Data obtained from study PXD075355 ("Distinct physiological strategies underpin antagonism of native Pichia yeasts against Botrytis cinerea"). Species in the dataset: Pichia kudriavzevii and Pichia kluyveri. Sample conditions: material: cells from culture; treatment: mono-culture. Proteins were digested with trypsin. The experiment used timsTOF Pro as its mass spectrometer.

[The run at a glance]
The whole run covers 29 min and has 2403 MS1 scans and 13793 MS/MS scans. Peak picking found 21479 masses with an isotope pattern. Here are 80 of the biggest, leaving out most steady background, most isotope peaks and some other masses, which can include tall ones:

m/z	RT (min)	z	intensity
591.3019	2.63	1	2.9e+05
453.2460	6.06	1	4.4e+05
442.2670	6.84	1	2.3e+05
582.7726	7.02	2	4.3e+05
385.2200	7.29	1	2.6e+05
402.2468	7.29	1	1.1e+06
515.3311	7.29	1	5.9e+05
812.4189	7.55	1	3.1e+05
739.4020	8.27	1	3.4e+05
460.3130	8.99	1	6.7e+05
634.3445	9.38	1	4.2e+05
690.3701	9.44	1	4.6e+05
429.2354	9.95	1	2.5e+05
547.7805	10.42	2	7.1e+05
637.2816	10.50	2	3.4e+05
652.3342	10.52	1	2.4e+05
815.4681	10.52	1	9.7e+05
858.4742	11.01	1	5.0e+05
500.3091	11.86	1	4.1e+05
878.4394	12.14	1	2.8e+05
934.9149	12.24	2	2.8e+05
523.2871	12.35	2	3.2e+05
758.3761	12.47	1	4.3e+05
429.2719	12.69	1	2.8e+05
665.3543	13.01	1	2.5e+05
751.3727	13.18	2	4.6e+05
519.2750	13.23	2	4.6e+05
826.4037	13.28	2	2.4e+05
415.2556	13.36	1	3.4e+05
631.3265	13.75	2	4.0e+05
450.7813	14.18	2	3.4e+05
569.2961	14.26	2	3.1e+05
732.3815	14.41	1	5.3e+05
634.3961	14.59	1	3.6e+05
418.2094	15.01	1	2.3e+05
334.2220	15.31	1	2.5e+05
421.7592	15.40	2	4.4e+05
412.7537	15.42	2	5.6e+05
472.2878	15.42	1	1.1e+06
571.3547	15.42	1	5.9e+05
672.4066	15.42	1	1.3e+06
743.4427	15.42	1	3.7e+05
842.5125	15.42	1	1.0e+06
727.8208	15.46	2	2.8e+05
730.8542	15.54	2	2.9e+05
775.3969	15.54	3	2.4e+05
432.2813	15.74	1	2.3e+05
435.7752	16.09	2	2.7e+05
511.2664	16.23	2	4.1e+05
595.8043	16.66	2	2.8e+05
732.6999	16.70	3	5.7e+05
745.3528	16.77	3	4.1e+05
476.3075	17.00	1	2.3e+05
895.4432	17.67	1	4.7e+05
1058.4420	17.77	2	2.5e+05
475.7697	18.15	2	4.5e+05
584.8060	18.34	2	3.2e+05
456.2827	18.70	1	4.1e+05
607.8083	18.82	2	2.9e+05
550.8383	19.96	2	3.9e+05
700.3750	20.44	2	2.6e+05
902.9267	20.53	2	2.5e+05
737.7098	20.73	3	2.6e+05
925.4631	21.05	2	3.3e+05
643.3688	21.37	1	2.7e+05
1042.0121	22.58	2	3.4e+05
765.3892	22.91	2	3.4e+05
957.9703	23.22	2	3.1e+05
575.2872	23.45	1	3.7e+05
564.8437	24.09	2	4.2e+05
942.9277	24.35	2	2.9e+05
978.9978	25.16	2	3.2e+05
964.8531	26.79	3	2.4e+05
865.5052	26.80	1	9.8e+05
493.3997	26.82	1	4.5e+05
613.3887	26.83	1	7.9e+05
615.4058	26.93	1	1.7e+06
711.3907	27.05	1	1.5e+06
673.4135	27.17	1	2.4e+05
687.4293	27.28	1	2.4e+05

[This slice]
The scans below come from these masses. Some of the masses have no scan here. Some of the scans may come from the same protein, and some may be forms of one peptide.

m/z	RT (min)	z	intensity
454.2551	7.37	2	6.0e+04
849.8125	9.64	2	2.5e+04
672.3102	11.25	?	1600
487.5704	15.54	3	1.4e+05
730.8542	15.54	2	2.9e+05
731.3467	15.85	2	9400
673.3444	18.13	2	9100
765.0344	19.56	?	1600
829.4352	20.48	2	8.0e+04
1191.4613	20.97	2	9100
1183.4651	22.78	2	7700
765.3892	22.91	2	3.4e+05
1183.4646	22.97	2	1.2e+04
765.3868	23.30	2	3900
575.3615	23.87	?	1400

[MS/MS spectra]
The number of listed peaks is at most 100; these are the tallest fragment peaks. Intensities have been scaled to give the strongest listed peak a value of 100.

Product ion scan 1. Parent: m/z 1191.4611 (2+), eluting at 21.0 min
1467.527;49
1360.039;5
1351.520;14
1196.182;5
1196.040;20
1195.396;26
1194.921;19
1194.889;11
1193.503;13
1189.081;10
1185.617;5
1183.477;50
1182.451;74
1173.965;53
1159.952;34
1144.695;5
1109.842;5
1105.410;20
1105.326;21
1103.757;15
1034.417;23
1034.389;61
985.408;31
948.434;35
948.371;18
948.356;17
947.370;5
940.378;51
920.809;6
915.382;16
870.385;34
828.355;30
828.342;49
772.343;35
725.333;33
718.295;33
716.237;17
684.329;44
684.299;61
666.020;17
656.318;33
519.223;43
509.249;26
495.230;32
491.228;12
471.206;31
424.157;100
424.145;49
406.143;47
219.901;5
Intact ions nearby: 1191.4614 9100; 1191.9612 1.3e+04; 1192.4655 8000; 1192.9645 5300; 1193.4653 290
Putative peptide: EFM[Oxidation]IFSGSSC[Carbamidomethyl]DASGGDC[Carbamidomethyl]GYYR - 90%
Protein: glucan endo-1,3-beta-D-glucosidase (CAS74_002076, A0A099P208)
Annotated peaks:
y5	718.295
y8	947.370
y9	1034.389
y13	1467.527
b3	424.157
b5	684.299
b7	828.355
b8	915.382
b3-H2O	406.143
b4-H2O	519.223
p-H2O²⁺	1182.451

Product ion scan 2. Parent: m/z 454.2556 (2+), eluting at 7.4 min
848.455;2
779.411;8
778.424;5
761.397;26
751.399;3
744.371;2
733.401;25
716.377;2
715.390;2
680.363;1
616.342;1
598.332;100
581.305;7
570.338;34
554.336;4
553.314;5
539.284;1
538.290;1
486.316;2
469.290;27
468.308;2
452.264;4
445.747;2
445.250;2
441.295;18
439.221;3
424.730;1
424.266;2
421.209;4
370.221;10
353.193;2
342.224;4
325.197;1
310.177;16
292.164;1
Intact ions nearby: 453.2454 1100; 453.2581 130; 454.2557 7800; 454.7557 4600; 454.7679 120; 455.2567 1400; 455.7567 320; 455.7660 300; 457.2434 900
Putative peptide: RAAAVEYK - 99%
Protein: glucan endo-1,3-beta-D-glucosidase (CAS74_002076, A0A099P208)
Annotated peaks:
y2	310.177
y3	439.221
y4	538.290
y6	680.363
y7	751.399
b4	370.221
b5	469.290
b6	598.332
b7	761.397
y2-H2O	292.164
y3-H2O	421.209
b4-NH3	353.193
b5-NH3	452.264
b6-NH3	581.305
b7-NH3	744.371
a4	342.224
a5	441.295
a6	570.338
a7	733.401
p-H2O²⁺	445.250
p-NH3²⁺	445.747

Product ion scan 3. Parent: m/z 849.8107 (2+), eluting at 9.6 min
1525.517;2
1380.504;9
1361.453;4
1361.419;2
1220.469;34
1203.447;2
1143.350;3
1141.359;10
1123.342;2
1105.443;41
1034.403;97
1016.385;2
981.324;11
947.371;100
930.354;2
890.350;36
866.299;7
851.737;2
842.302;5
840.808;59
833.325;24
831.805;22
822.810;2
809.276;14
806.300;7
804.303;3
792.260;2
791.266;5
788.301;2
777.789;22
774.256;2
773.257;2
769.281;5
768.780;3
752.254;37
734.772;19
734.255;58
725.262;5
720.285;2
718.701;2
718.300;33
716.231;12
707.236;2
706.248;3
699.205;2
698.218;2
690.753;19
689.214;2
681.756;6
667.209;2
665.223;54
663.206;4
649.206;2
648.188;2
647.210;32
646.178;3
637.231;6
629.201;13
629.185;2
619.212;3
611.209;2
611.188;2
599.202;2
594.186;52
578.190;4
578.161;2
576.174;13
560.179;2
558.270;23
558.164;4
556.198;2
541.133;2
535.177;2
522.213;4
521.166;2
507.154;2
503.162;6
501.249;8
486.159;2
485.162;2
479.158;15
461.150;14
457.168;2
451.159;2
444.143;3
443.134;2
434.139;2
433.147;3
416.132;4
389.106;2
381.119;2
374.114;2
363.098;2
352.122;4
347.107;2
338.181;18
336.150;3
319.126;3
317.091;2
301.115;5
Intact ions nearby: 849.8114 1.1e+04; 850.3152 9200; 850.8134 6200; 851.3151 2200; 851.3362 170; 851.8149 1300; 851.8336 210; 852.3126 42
Relative to scan 1, the neutral mass is about 683.30 Da lighter. Shared peaks include scan 1's y5, y8 and y9.
Putative peptide: SGSSC[Carbamidomethyl]DASGGDC[Carbamidomethyl]GYYR - 99%
Protein: glucan endo-1,3-beta-D-glucosidase (CAS74_002076, A0A099P208)
Annotated peaks:
y2	338.181
y3	501.249
y4	558.270
y5	718.300
y6	833.325
y7	890.350
y8	947.371
y9	1034.403
y10	1105.443
y11	1220.469
y12	1380.504
y12²⁺	690.753
y14²⁺	777.789
y15²⁺	806.300
b4	319.126
b5	479.158
b6	594.186
b7	665.223
b8	752.254
b9	809.276
b10	866.299
b11	981.324
b12	1141.359
b14	1361.453
y8-NH3	930.354
y9-H2O	1016.385
y11-NH3	1203.447
y12-H2O²⁺	681.756
y13-H2O²⁺	725.262
y14-H2O²⁺	768.780
y14-NH3²⁺	769.281
b4-H2O	301.115
b5-H2O	461.150
b6-H2O	576.174
b7-H2O	647.210
b9-H2O	791.266
b12-H2O	1123.342
a7	637.231
p-H2O²⁺	840.808
SC[Carbamidomethyl]D internal	363.098
SC[Carbamidomethyl]DA internal	434.139

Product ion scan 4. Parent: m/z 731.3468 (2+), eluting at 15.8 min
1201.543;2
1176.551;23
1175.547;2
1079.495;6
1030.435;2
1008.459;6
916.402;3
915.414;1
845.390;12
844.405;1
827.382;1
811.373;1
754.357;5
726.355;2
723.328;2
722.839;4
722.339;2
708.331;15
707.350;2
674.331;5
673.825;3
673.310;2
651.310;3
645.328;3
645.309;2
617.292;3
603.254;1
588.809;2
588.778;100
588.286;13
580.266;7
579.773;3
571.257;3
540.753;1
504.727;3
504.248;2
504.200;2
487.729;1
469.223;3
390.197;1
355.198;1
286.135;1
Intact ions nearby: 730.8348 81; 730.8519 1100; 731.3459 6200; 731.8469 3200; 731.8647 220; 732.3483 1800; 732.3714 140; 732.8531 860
Putative peptide: DGIPAYHGFGGQ[Deamidated]NK - 65%; or DGIPAYHGFGGQN[Deamidated]K - 30%
Protein: glucan endo-1,3-beta-D-glucosidase (CAS74_002076, A0A099P208)
Annotated peaks (first sequence):
y3	390.197
y5	504.248
y6	651.310
y7	708.331
y8	845.390
y9	1008.459
y9²⁺	504.727
y10	1079.495
y11	1176.551
y11²⁺	588.778
y12²⁺	645.309
y13²⁺	673.825
b3	286.135
b6	617.292
b7	754.357
b8	811.373
b12	1201.543
y11-NH3²⁺	580.266
a7	726.355
p-H2O²⁺	722.339
p-NH3²⁺	722.839
PAYH internal	469.223
PAYHGF internal	673.310
y13²⁺ isotope	674.331

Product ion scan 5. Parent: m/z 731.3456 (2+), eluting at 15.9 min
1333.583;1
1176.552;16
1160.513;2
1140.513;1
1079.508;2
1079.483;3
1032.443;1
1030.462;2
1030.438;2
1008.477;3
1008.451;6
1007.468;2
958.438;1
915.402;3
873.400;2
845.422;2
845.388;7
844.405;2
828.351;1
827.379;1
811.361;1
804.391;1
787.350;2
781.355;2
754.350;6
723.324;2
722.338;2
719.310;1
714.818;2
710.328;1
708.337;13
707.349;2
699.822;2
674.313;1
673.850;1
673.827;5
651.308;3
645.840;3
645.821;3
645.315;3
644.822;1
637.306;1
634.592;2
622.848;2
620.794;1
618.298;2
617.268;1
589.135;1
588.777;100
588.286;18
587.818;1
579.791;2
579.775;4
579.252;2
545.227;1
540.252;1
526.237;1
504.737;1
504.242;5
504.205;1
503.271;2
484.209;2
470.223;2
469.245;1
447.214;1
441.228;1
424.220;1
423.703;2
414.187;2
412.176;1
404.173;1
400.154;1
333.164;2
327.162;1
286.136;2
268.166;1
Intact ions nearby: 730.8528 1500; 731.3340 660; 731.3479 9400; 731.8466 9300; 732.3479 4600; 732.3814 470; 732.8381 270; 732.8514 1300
Putative peptide: DGIPAYHGFGGQN[Deamidated]K - 65%; or DGIPAYHGFGGQ[Deamidated]NK - 35%
Protein: glucan endo-1,3-beta-D-glucosidase (CAS74_002076, A0A099P208)
Annotated peaks (first sequence):
y4	447.214
y5	504.242
y6	651.308
y7	708.337
y8	845.388
y9	1008.451
y9²⁺	504.737
y10	1079.483
y10²⁺	540.252
y11	1176.552
y11²⁺	588.777
y12²⁺	645.315
y13²⁺	673.827
b3	286.136
b7	754.350
b8	811.361
b9	958.438
y8-NH3	828.351
p-H2O²⁺	722.338
GIP internal	268.166
PAYHG internal	526.237
y12²⁺ isotope	645.821

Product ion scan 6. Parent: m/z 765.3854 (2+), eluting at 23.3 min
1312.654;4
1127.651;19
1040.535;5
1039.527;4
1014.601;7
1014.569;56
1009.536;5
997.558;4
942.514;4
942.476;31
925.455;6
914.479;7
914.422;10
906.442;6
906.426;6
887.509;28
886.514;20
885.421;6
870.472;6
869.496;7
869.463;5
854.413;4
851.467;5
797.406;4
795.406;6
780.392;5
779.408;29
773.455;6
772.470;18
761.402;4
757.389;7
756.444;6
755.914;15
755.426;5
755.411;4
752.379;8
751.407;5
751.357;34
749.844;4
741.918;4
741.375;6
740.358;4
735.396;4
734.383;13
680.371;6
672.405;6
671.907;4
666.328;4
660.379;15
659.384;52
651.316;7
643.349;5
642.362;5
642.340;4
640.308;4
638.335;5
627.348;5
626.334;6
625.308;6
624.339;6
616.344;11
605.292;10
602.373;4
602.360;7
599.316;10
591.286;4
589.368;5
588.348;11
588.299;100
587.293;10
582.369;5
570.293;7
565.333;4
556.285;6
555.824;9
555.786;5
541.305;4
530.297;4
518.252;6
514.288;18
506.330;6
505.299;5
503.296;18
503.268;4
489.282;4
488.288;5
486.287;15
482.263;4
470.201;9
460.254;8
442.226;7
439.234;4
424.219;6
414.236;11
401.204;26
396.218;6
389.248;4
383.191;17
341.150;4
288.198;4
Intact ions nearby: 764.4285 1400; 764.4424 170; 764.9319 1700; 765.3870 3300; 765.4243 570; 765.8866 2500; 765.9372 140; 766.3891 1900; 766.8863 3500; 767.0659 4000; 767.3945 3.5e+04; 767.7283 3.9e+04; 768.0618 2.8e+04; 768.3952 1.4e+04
Putative peptide: LAQFGVYYPASSVQ - 80%
Protein: glucan endo-1,3-beta-D-glucosidase (CAS74_002076, A0A099P208), if the peptide is right
Annotated peaks:
y6	588.299
y7	751.357
y8	914.422
b4	460.254
b6	616.344
b7	779.408
b8	942.476
b9	1039.527
y6-H2O	570.293
b6-NH3	599.316
b7-H2O	761.402
b8-NH3	925.455
a6	588.348
a8	914.479
PASSV internal	442.226
b9 isotope	1040.535

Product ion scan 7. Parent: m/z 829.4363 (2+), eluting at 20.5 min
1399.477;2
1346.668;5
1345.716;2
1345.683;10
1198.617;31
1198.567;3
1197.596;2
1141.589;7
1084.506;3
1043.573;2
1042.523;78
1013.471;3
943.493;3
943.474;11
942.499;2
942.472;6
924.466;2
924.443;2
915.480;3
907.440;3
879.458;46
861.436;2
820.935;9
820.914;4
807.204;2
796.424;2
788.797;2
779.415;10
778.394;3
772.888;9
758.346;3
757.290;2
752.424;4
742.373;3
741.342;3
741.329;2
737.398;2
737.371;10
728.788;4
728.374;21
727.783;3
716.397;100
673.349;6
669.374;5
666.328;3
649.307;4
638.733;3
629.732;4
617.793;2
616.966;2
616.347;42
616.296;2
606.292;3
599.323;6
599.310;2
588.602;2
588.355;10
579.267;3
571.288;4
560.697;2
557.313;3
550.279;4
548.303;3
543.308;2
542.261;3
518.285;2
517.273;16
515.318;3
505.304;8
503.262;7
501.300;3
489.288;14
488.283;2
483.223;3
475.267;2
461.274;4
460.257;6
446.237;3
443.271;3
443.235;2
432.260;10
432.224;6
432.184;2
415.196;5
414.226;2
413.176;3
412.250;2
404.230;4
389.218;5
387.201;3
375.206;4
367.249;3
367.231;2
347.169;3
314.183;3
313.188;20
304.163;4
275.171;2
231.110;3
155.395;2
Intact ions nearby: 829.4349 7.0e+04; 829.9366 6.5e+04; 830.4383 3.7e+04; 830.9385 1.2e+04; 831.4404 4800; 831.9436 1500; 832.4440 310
Putative peptide: LAQFGVYYPASSVQK - 99%
Protein: glucan endo-1,3-beta-D-glucosidase (CAS74_002076, A0A099P208)
Annotated peaks:
y2	275.171
y4	461.274
y5	548.303
y7	716.397
y8	879.458
y9	1042.523
y10	1141.589
y11	1198.617
y12	1345.683
y12²⁺	673.349
y13²⁺	737.371
y14²⁺	772.888
b3	313.188
b4	460.257
b5	517.273
b6	616.347
b7	779.415
b8	942.472
b11	1197.596
y8-H2O	861.436
y13-H2O²⁺	728.374
b4-NH3	443.235
b6-NH3	599.323
b8-H2O	924.466
a4	432.260
a6	588.355
p-NH3²⁺	820.914
AQF internal	347.169
QFGV internal	432.224
GVYY internal	483.223

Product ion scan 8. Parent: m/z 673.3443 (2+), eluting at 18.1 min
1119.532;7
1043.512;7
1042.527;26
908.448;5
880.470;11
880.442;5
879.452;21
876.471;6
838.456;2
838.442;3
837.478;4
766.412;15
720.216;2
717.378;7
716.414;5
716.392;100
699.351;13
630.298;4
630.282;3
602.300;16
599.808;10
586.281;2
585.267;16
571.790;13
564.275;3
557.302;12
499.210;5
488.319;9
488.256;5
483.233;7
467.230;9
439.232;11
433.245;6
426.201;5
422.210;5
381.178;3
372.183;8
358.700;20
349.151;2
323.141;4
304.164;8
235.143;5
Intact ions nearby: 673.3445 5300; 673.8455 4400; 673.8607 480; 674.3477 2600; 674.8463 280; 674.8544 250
Compared with scan 7, the neutral mass is about 312.18 Da lighter. Recurring here: that scan's y7, y8 and y9. Shifted by that mass: that scan's b6 to 304.164 (b3 here), b7 to 467.230 (b4 here), b8 to 630.298 (b5 here).
Putative peptide: FGVYYPASSVQK - 75%
Protein: glucan endo-1,3-beta-D-glucosidase (CAS74_002076, A0A099P208), if the peptide is right
Annotated peaks:
y7	716.392
y7²⁺	358.700
y8	879.452
y9	1042.527
y11²⁺	599.808
b3	304.164
b4	467.230
b5	630.298
a4	439.232
a5	602.300
VYY internal	426.201

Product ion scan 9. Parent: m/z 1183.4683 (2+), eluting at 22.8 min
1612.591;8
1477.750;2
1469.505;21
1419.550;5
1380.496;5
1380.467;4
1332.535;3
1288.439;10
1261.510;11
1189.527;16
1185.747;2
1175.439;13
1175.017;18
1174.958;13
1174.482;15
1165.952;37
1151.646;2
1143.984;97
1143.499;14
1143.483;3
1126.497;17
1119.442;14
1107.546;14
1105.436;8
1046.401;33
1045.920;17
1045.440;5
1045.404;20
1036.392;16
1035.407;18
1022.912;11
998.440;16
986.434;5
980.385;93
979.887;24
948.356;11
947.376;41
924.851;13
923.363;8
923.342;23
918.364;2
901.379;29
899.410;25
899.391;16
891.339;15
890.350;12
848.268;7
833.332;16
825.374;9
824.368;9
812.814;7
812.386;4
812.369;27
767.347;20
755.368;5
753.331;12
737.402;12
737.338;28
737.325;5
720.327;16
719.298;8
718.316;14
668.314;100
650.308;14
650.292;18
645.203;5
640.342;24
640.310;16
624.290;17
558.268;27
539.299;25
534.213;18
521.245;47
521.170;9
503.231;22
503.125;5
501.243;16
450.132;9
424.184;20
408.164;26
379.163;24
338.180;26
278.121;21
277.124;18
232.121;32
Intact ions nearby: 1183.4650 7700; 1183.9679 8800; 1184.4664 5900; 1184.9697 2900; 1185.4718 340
Against scan 1, the neutral mass is about 15.99 Da lighter. Recurring here: that scan's y8. Shifted by that mass: scan 1's b3 to 408.164, b5 to 668.314, b7 to 812.369, b8 to 899.391.
Putative peptide: EFMIFSGSSC[Carbamidomethyl]DASGGDC[Carbamidomethyl]GYYR - 99%
Protein: glucan endo-1,3-beta-D-glucosidase (CAS74_002076, A0A099P208)
Annotated peaks:
y2	338.180
y3	501.243
y4	558.268
y6	833.332
y7	890.350
y8	947.376
y10	1105.436
y12	1380.496
y17²⁺	923.342
y18²⁺	979.887
y19²⁺	1045.404
b3	408.164
b4	521.245
b5	668.314
b7	812.369
b8	899.391
b9	986.434
b11	1261.510
b12	1332.535
b13	1419.550
y19-H2O²⁺	1036.392
b4-H2O	503.231
b5-H2O	650.308
b6-H2O	737.338
p-NH3²⁺	1174.958
FSGS internal	379.163
SSC[Carbamidomethyl]D internal	450.132

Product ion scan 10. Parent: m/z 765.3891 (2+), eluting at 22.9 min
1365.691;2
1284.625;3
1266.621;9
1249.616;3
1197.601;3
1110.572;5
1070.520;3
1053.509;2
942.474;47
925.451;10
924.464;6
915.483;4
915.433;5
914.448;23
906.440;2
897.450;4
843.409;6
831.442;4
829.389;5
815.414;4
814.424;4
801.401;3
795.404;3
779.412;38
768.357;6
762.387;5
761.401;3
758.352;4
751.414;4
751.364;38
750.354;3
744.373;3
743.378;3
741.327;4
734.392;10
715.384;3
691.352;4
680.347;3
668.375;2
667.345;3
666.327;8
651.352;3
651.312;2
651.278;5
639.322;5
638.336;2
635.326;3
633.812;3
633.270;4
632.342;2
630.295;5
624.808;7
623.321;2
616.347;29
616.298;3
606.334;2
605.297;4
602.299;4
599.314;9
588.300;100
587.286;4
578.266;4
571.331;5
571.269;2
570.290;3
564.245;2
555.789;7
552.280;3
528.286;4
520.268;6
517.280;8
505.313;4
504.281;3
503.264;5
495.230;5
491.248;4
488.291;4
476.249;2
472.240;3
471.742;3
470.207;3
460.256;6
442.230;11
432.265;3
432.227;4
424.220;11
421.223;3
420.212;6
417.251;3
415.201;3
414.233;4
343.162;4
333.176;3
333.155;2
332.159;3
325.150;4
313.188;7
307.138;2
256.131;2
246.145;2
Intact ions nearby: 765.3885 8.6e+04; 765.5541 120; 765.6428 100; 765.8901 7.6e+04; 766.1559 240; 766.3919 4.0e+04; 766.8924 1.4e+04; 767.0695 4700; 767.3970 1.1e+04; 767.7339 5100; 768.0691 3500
Relative to scan 7, the neutral mass is about 128.09 Da lighter. Recurring here: that scan's b3, b4, b5, b6, b7, b8 and b11. Shifted by that mass: that scan's y4 to 333.176 (y3 here), y5 to 420.212 (y4 here), y7 to 588.300 (y6 here), y8 to 751.364 (y7 here), y11 to 1070.520 (y10 here).
Putative peptide: LAQFGVYYPASSVQ - 99%
Protein: glucan endo-1,3-beta-D-glucosidase (CAS74_002076, A0A099P208)
Annotated peaks:
y2	246.145
y3	333.176
y4	420.212
y5	491.248
y6	588.300
y7	751.364
y10	1070.520
b3	313.188
b4	460.256
b5	517.280
b6	616.347
b7	779.412
b8	942.474
b10	1110.572
b11	1197.601
b12	1284.625
y6-H2O	570.290
y6-NH3	571.269
b6-NH3	599.314
b7-H2O	761.401
b7-NH3	762.387
b8-H2O	924.464
b8-NH3	925.451
b12-H2O	1266.621
b13-H2O	1365.691
a4	432.265
a7	751.414
PAS internal	256.131
YPA internal	332.159
QFG internal	333.155
PASS internal	343.162
QFGV internal	432.227
PASSV internal	442.230

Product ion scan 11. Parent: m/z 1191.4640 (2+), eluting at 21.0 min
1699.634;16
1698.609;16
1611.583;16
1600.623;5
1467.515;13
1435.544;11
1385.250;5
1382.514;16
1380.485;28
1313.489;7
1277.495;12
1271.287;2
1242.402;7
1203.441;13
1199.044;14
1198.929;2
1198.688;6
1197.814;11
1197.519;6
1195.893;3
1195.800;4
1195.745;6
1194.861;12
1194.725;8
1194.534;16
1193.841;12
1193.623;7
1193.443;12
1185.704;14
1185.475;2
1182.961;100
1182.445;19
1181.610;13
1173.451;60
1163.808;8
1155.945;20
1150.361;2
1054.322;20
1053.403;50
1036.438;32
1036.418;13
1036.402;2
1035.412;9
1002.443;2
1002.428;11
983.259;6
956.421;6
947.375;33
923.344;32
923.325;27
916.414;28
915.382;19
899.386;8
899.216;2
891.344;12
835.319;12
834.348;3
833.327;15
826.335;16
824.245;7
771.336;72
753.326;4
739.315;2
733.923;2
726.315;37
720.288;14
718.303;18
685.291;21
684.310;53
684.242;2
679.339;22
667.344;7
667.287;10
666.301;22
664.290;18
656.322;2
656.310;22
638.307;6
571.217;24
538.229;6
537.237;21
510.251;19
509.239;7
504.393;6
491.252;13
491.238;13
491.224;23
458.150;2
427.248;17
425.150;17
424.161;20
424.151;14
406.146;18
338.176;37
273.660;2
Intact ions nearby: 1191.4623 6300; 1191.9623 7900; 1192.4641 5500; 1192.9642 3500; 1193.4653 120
Same precursor as scan 1 and at about the same time. Recurring here: that scan's b3, b5, b8, y5, y8 and y13.
Putative peptide: EFM[Oxidation]IFSGSSC[Carbamidomethyl]DASGGDC[Carbamidomethyl]GYYR - 99%
Protein: glucan endo-1,3-beta-D-glucosidase (CAS74_002076, A0A099P208)
Annotated peaks:
y2	338.176
y5	718.303
y6	833.327
y8	947.375
y12	1380.485
y13	1467.515
y15	1611.583
y16	1698.609
y17²⁺	923.344
y19²⁺	1053.403
b3	424.151
b4	537.237
b5	684.310
b6	771.336
b8	915.382
b9	1002.428
b11	1277.495
b13	1435.544
y11-NH3	1203.441
b3-H2O	406.146
b5-H2O	666.301
b6-H2O	753.326
b16-CH4SO	1600.623
a4	509.239
a5	656.310
p-H2O²⁺	1182.445
p-NH3²⁺	1182.961

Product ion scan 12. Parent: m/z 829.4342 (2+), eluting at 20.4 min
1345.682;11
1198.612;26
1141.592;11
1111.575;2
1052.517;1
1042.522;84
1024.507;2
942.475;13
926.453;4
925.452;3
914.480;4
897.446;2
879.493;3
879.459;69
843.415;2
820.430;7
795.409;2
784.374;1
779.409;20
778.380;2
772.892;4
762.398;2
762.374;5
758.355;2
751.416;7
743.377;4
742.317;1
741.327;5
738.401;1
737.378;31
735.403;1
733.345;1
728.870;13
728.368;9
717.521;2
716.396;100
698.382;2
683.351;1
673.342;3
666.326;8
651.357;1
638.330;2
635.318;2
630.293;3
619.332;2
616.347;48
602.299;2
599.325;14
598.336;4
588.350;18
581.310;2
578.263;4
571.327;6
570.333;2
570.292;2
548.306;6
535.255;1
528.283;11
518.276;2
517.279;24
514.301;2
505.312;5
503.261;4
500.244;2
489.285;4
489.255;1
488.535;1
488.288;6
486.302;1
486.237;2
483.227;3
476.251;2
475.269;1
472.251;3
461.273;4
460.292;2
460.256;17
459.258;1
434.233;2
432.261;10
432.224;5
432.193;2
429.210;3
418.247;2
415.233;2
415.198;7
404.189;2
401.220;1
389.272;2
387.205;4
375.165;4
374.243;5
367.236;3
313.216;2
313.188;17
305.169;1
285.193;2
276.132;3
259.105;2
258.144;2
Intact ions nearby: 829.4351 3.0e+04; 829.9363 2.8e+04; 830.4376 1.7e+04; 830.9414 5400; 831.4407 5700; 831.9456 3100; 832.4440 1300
The same precursor as scan 7 and at about the same time. Recurring here: that scan's y8, y9, y10, y11, y12, y12²⁺, y13²⁺ and y14²⁺.
Putative peptide: LAQFGVYYPASSVQK - 99%
Protein: glucan endo-1,3-beta-D-glucosidase (CAS74_002076, A0A099P208)
Annotated peaks:
y3	374.243
y4	461.273
y5	548.306
y7	716.396
y8	879.459
y9	1042.522
y10	1141.592
y11	1198.612
y12	1345.682
y12²⁺	673.342
y13²⁺	737.378
y14²⁺	772.892
b3	313.188
b4	460.256
b5	517.279
b6	616.347
b7	779.409
b8	942.475
y2-NH3	258.144
y7-H2O	698.382
y9-H2O	1024.507
y13-H2O²⁺	728.368
b6-H2O	598.336
b6-NH3	599.325
b8-NH3	925.452
a3	285.193
a4	432.261
a5	489.285
a6	588.350
a7	751.416
a8	914.480
p-H2O²⁺	820.430
QFGV internal	432.224
GVYY internal	483.227
PASSVQ internal	570.292
y13-H2O²⁺ isotope	728.870

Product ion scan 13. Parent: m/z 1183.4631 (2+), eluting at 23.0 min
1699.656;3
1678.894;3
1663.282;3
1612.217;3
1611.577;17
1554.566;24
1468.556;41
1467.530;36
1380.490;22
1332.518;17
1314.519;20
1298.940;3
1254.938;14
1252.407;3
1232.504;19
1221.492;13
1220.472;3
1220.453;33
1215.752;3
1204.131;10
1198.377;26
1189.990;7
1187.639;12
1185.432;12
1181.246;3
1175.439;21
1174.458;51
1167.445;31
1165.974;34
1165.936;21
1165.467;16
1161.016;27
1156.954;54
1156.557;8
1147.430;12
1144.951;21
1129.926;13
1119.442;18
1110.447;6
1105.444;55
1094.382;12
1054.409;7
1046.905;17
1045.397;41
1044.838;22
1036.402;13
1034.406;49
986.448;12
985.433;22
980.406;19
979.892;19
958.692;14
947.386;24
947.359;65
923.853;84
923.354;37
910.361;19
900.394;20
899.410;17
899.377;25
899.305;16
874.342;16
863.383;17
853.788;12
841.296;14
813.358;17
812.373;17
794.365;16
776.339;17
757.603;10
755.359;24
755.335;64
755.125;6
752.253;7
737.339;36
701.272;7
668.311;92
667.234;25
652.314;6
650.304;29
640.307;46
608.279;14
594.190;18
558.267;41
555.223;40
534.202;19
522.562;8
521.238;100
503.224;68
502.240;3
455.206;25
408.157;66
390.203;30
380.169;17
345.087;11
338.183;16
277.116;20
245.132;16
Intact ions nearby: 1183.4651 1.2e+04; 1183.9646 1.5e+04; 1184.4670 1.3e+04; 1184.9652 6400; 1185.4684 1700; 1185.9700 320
Same precursor as scan 9 and at about the same time. The peaks in common include scan 9's y2, y4, y8, y10, y12, y17²⁺, y18²⁺ and y19²⁺.
Putative peptide: EFMIFSGSSC[Carbamidomethyl]DASGGDC[Carbamidomethyl]GYYR - 99%
Protein: glucan endo-1,3-beta-D-glucosidase (CAS74_002076, A0A099P208)
Annotated peaks:
y2	338.183
y4	558.267
y8	947.359
y9	1034.406
y10	1105.444
y11	1220.472
y12	1380.490
y13	1467.530
y14	1554.566
y15	1611.577
y17²⁺	923.354
y18²⁺	979.892
y19²⁺	1045.397
b2	277.116
b3	408.157
b4	521.238
b5	668.311
b6	755.335
b7	812.373
b8	899.410
b9	986.448
b12	1332.518
y5-NH3	701.272
y16-NH3²⁺	841.296
y19-H2O²⁺	1036.402
y20-NH3²⁺	1110.447
b4-H2O	503.224
b5-H2O	650.304
b6-H2O	737.339
b7-H2O	794.365
b12-H2O	1314.519
a3	380.169
p-H2O²⁺	1174.458
MI internal	245.132

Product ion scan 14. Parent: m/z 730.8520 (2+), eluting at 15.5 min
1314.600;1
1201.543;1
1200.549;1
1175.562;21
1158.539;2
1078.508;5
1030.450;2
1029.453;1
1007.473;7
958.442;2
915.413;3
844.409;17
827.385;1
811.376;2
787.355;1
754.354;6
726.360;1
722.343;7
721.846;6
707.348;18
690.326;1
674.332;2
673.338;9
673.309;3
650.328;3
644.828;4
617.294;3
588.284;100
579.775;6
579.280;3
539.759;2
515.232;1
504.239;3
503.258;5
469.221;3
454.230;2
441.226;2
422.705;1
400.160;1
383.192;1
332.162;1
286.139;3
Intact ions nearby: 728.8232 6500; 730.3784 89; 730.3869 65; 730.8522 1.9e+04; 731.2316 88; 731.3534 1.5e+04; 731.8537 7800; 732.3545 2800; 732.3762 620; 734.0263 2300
Putative peptide: DGIPAYHGFGGQNK - 99%
Protein: glucan endo-1,3-beta-D-glucosidase (CAS74_002076, A0A099P208)
Annotated peaks:
y5	503.258
y6	650.328
y7	707.348
y8	844.409
y8²⁺	422.705
y9	1007.473
y9²⁺	504.239
y10	1078.508
y10²⁺	539.759
y11	1175.562
y11²⁺	588.284
y12²⁺	644.828
y13²⁺	673.338
b3	286.139
b4	383.192
b5	454.230
b6	617.294
b7	754.354
b8	811.376
b9	958.442
b12	1200.549
b13	1314.600
y7-NH3	690.326
y8-NH3	827.385
y11-NH3	1158.539
y11-NH3²⁺	579.775
a7	726.360
p-H2O²⁺	721.846
p-NH3²⁺	722.343
PAY internal	332.162
PAYH internal	469.221
PAYHGF internal	673.309
b12 isotope	1201.543

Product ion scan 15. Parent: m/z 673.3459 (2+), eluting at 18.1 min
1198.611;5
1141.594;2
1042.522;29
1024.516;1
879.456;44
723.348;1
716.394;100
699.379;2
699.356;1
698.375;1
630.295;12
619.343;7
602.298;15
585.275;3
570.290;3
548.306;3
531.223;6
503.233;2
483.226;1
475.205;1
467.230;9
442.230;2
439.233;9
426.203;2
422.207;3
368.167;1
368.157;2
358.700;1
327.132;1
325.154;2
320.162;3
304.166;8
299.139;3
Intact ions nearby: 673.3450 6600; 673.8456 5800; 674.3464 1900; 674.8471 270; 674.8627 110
Against scan 12, this peptide measures about 312.18 Da lighter. Shared peaks include scan 12's y5, y7, y8, y9, y10 and y11. Moved by the same mass: scan 12's b6 to 304.166 (b3 here), b7 to 467.230 (b4 here), b8 to 630.295 (b5 here).
Putative peptide: FGVYYPASSVQK - 99%
Protein: glucan endo-1,3-beta-D-glucosidase (CAS74_002076, A0A099P208)
Annotated peaks:
y5	548.306
y6	619.343
y7	716.394
y7²⁺	358.700
y8	879.456
y9	1042.522
y10	1141.594
y11	1198.611
b3	304.166
b4	467.230
b5	630.295
y9-H2O	1024.516
a4	439.233
a5	602.298
YY-CO internal	299.139
GVY internal	320.162
YY internal	327.132
VYY internal	426.203
PASSV internal	442.230
GVYY internal	483.226
PASSVQ internal	570.290

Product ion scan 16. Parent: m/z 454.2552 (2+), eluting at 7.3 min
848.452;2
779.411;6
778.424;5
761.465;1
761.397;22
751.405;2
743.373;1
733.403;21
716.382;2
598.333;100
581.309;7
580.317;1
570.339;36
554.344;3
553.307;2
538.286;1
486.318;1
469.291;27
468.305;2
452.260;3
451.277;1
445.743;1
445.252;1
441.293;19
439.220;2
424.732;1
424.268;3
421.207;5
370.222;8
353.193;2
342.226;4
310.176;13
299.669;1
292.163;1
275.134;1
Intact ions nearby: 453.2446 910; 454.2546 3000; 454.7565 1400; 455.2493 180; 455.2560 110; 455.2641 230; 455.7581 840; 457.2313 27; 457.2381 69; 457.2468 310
The same precursor as scan 2 and at about the same time. Shared peaks include scan 2's b4, b5, b6, b7, y2, y3, y4 and y7.
Putative peptide: RAAAVEYK - 99%
Protein: glucan endo-1,3-beta-D-glucosidase (CAS74_002076, A0A099P208)
Annotated peaks:
y2	310.176
y3	439.220
y4	538.286
y7	751.405
b4	370.222
b5	469.291
b6	598.333
b6²⁺	299.669
b7	761.397
y3-H2O	421.207
y7-H2O	733.403
b4-NH3	353.193
b5-H2O	451.277
b5-NH3	452.260
b6-H2O	580.317
b6-NH3	581.309
b7-H2O	743.373
a4	342.226
a5	441.293
a6	570.339
p-H2O²⁺	445.252
p-NH3²⁺	445.743

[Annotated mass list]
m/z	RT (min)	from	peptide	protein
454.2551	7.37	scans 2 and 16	RAAAVEYK	glucan endo-1,3-beta-D-glucosidase (A0A099P208)
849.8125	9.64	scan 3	SGSSC[Carbamidomethyl]DASGGDC[Carbamidomethyl]GYYR	glucan endo-1,3-beta-D-glucosidase (A0A099P208)
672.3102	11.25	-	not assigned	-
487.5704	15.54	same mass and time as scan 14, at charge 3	DGIPAYHGFGGQNK	glucan endo-1,3-beta-D-glucosidase (A0A099P208)
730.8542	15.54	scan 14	DGIPAYHGFGGQNK	glucan endo-1,3-beta-D-glucosidase (A0A099P208)
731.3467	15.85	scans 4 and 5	DGIPAYHGFGGQ[Deamidated]NK (site uncertain)	glucan endo-1,3-beta-D-glucosidase (A0A099P208)
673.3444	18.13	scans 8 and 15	FGVYYPASSVQK	glucan endo-1,3-beta-D-glucosidase (A0A099P208)
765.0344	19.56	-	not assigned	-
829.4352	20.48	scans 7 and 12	LAQFGVYYPASSVQK	glucan endo-1,3-beta-D-glucosidase (A0A099P208)
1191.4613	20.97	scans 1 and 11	EFM[Oxidation]IFSGSSC[Carbamidomethyl]DASGGDC[Carbamidomethyl]GYYR	glucan endo-1,3-beta-D-glucosidase (A0A099P208)
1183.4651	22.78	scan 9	EFMIFSGSSC[Carbamidomethyl]DASGGDC[Carbamidomethyl]GYYR	glucan endo-1,3-beta-D-glucosidase (A0A099P208)
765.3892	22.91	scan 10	LAQFGVYYPASSVQ	glucan endo-1,3-beta-D-glucosidase (A0A099P208)
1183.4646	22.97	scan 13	EFMIFSGSSC[Carbamidomethyl]DASGGDC[Carbamidomethyl]GYYR	glucan endo-1,3-beta-D-glucosidase (A0A099P208)
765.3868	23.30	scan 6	LAQFGVYYPASSVQ (uncertain)	glucan endo-1,3-beta-D-glucosidase (A0A099P208), if the peptide is right
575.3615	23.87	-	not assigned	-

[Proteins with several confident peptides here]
- Scans 1, 2, 3, 4, 5, 7, 9, 10, 11, 12, 13, 14, 15 and 16: 7 peptides of glucan endo-1,3-beta-D-glucosidase (CAS74_002076, A0A099P208). These scans cover residues 92-106, 128-135 and 283-317 of its 451 residues. Scans 6 and 8 may belong here too.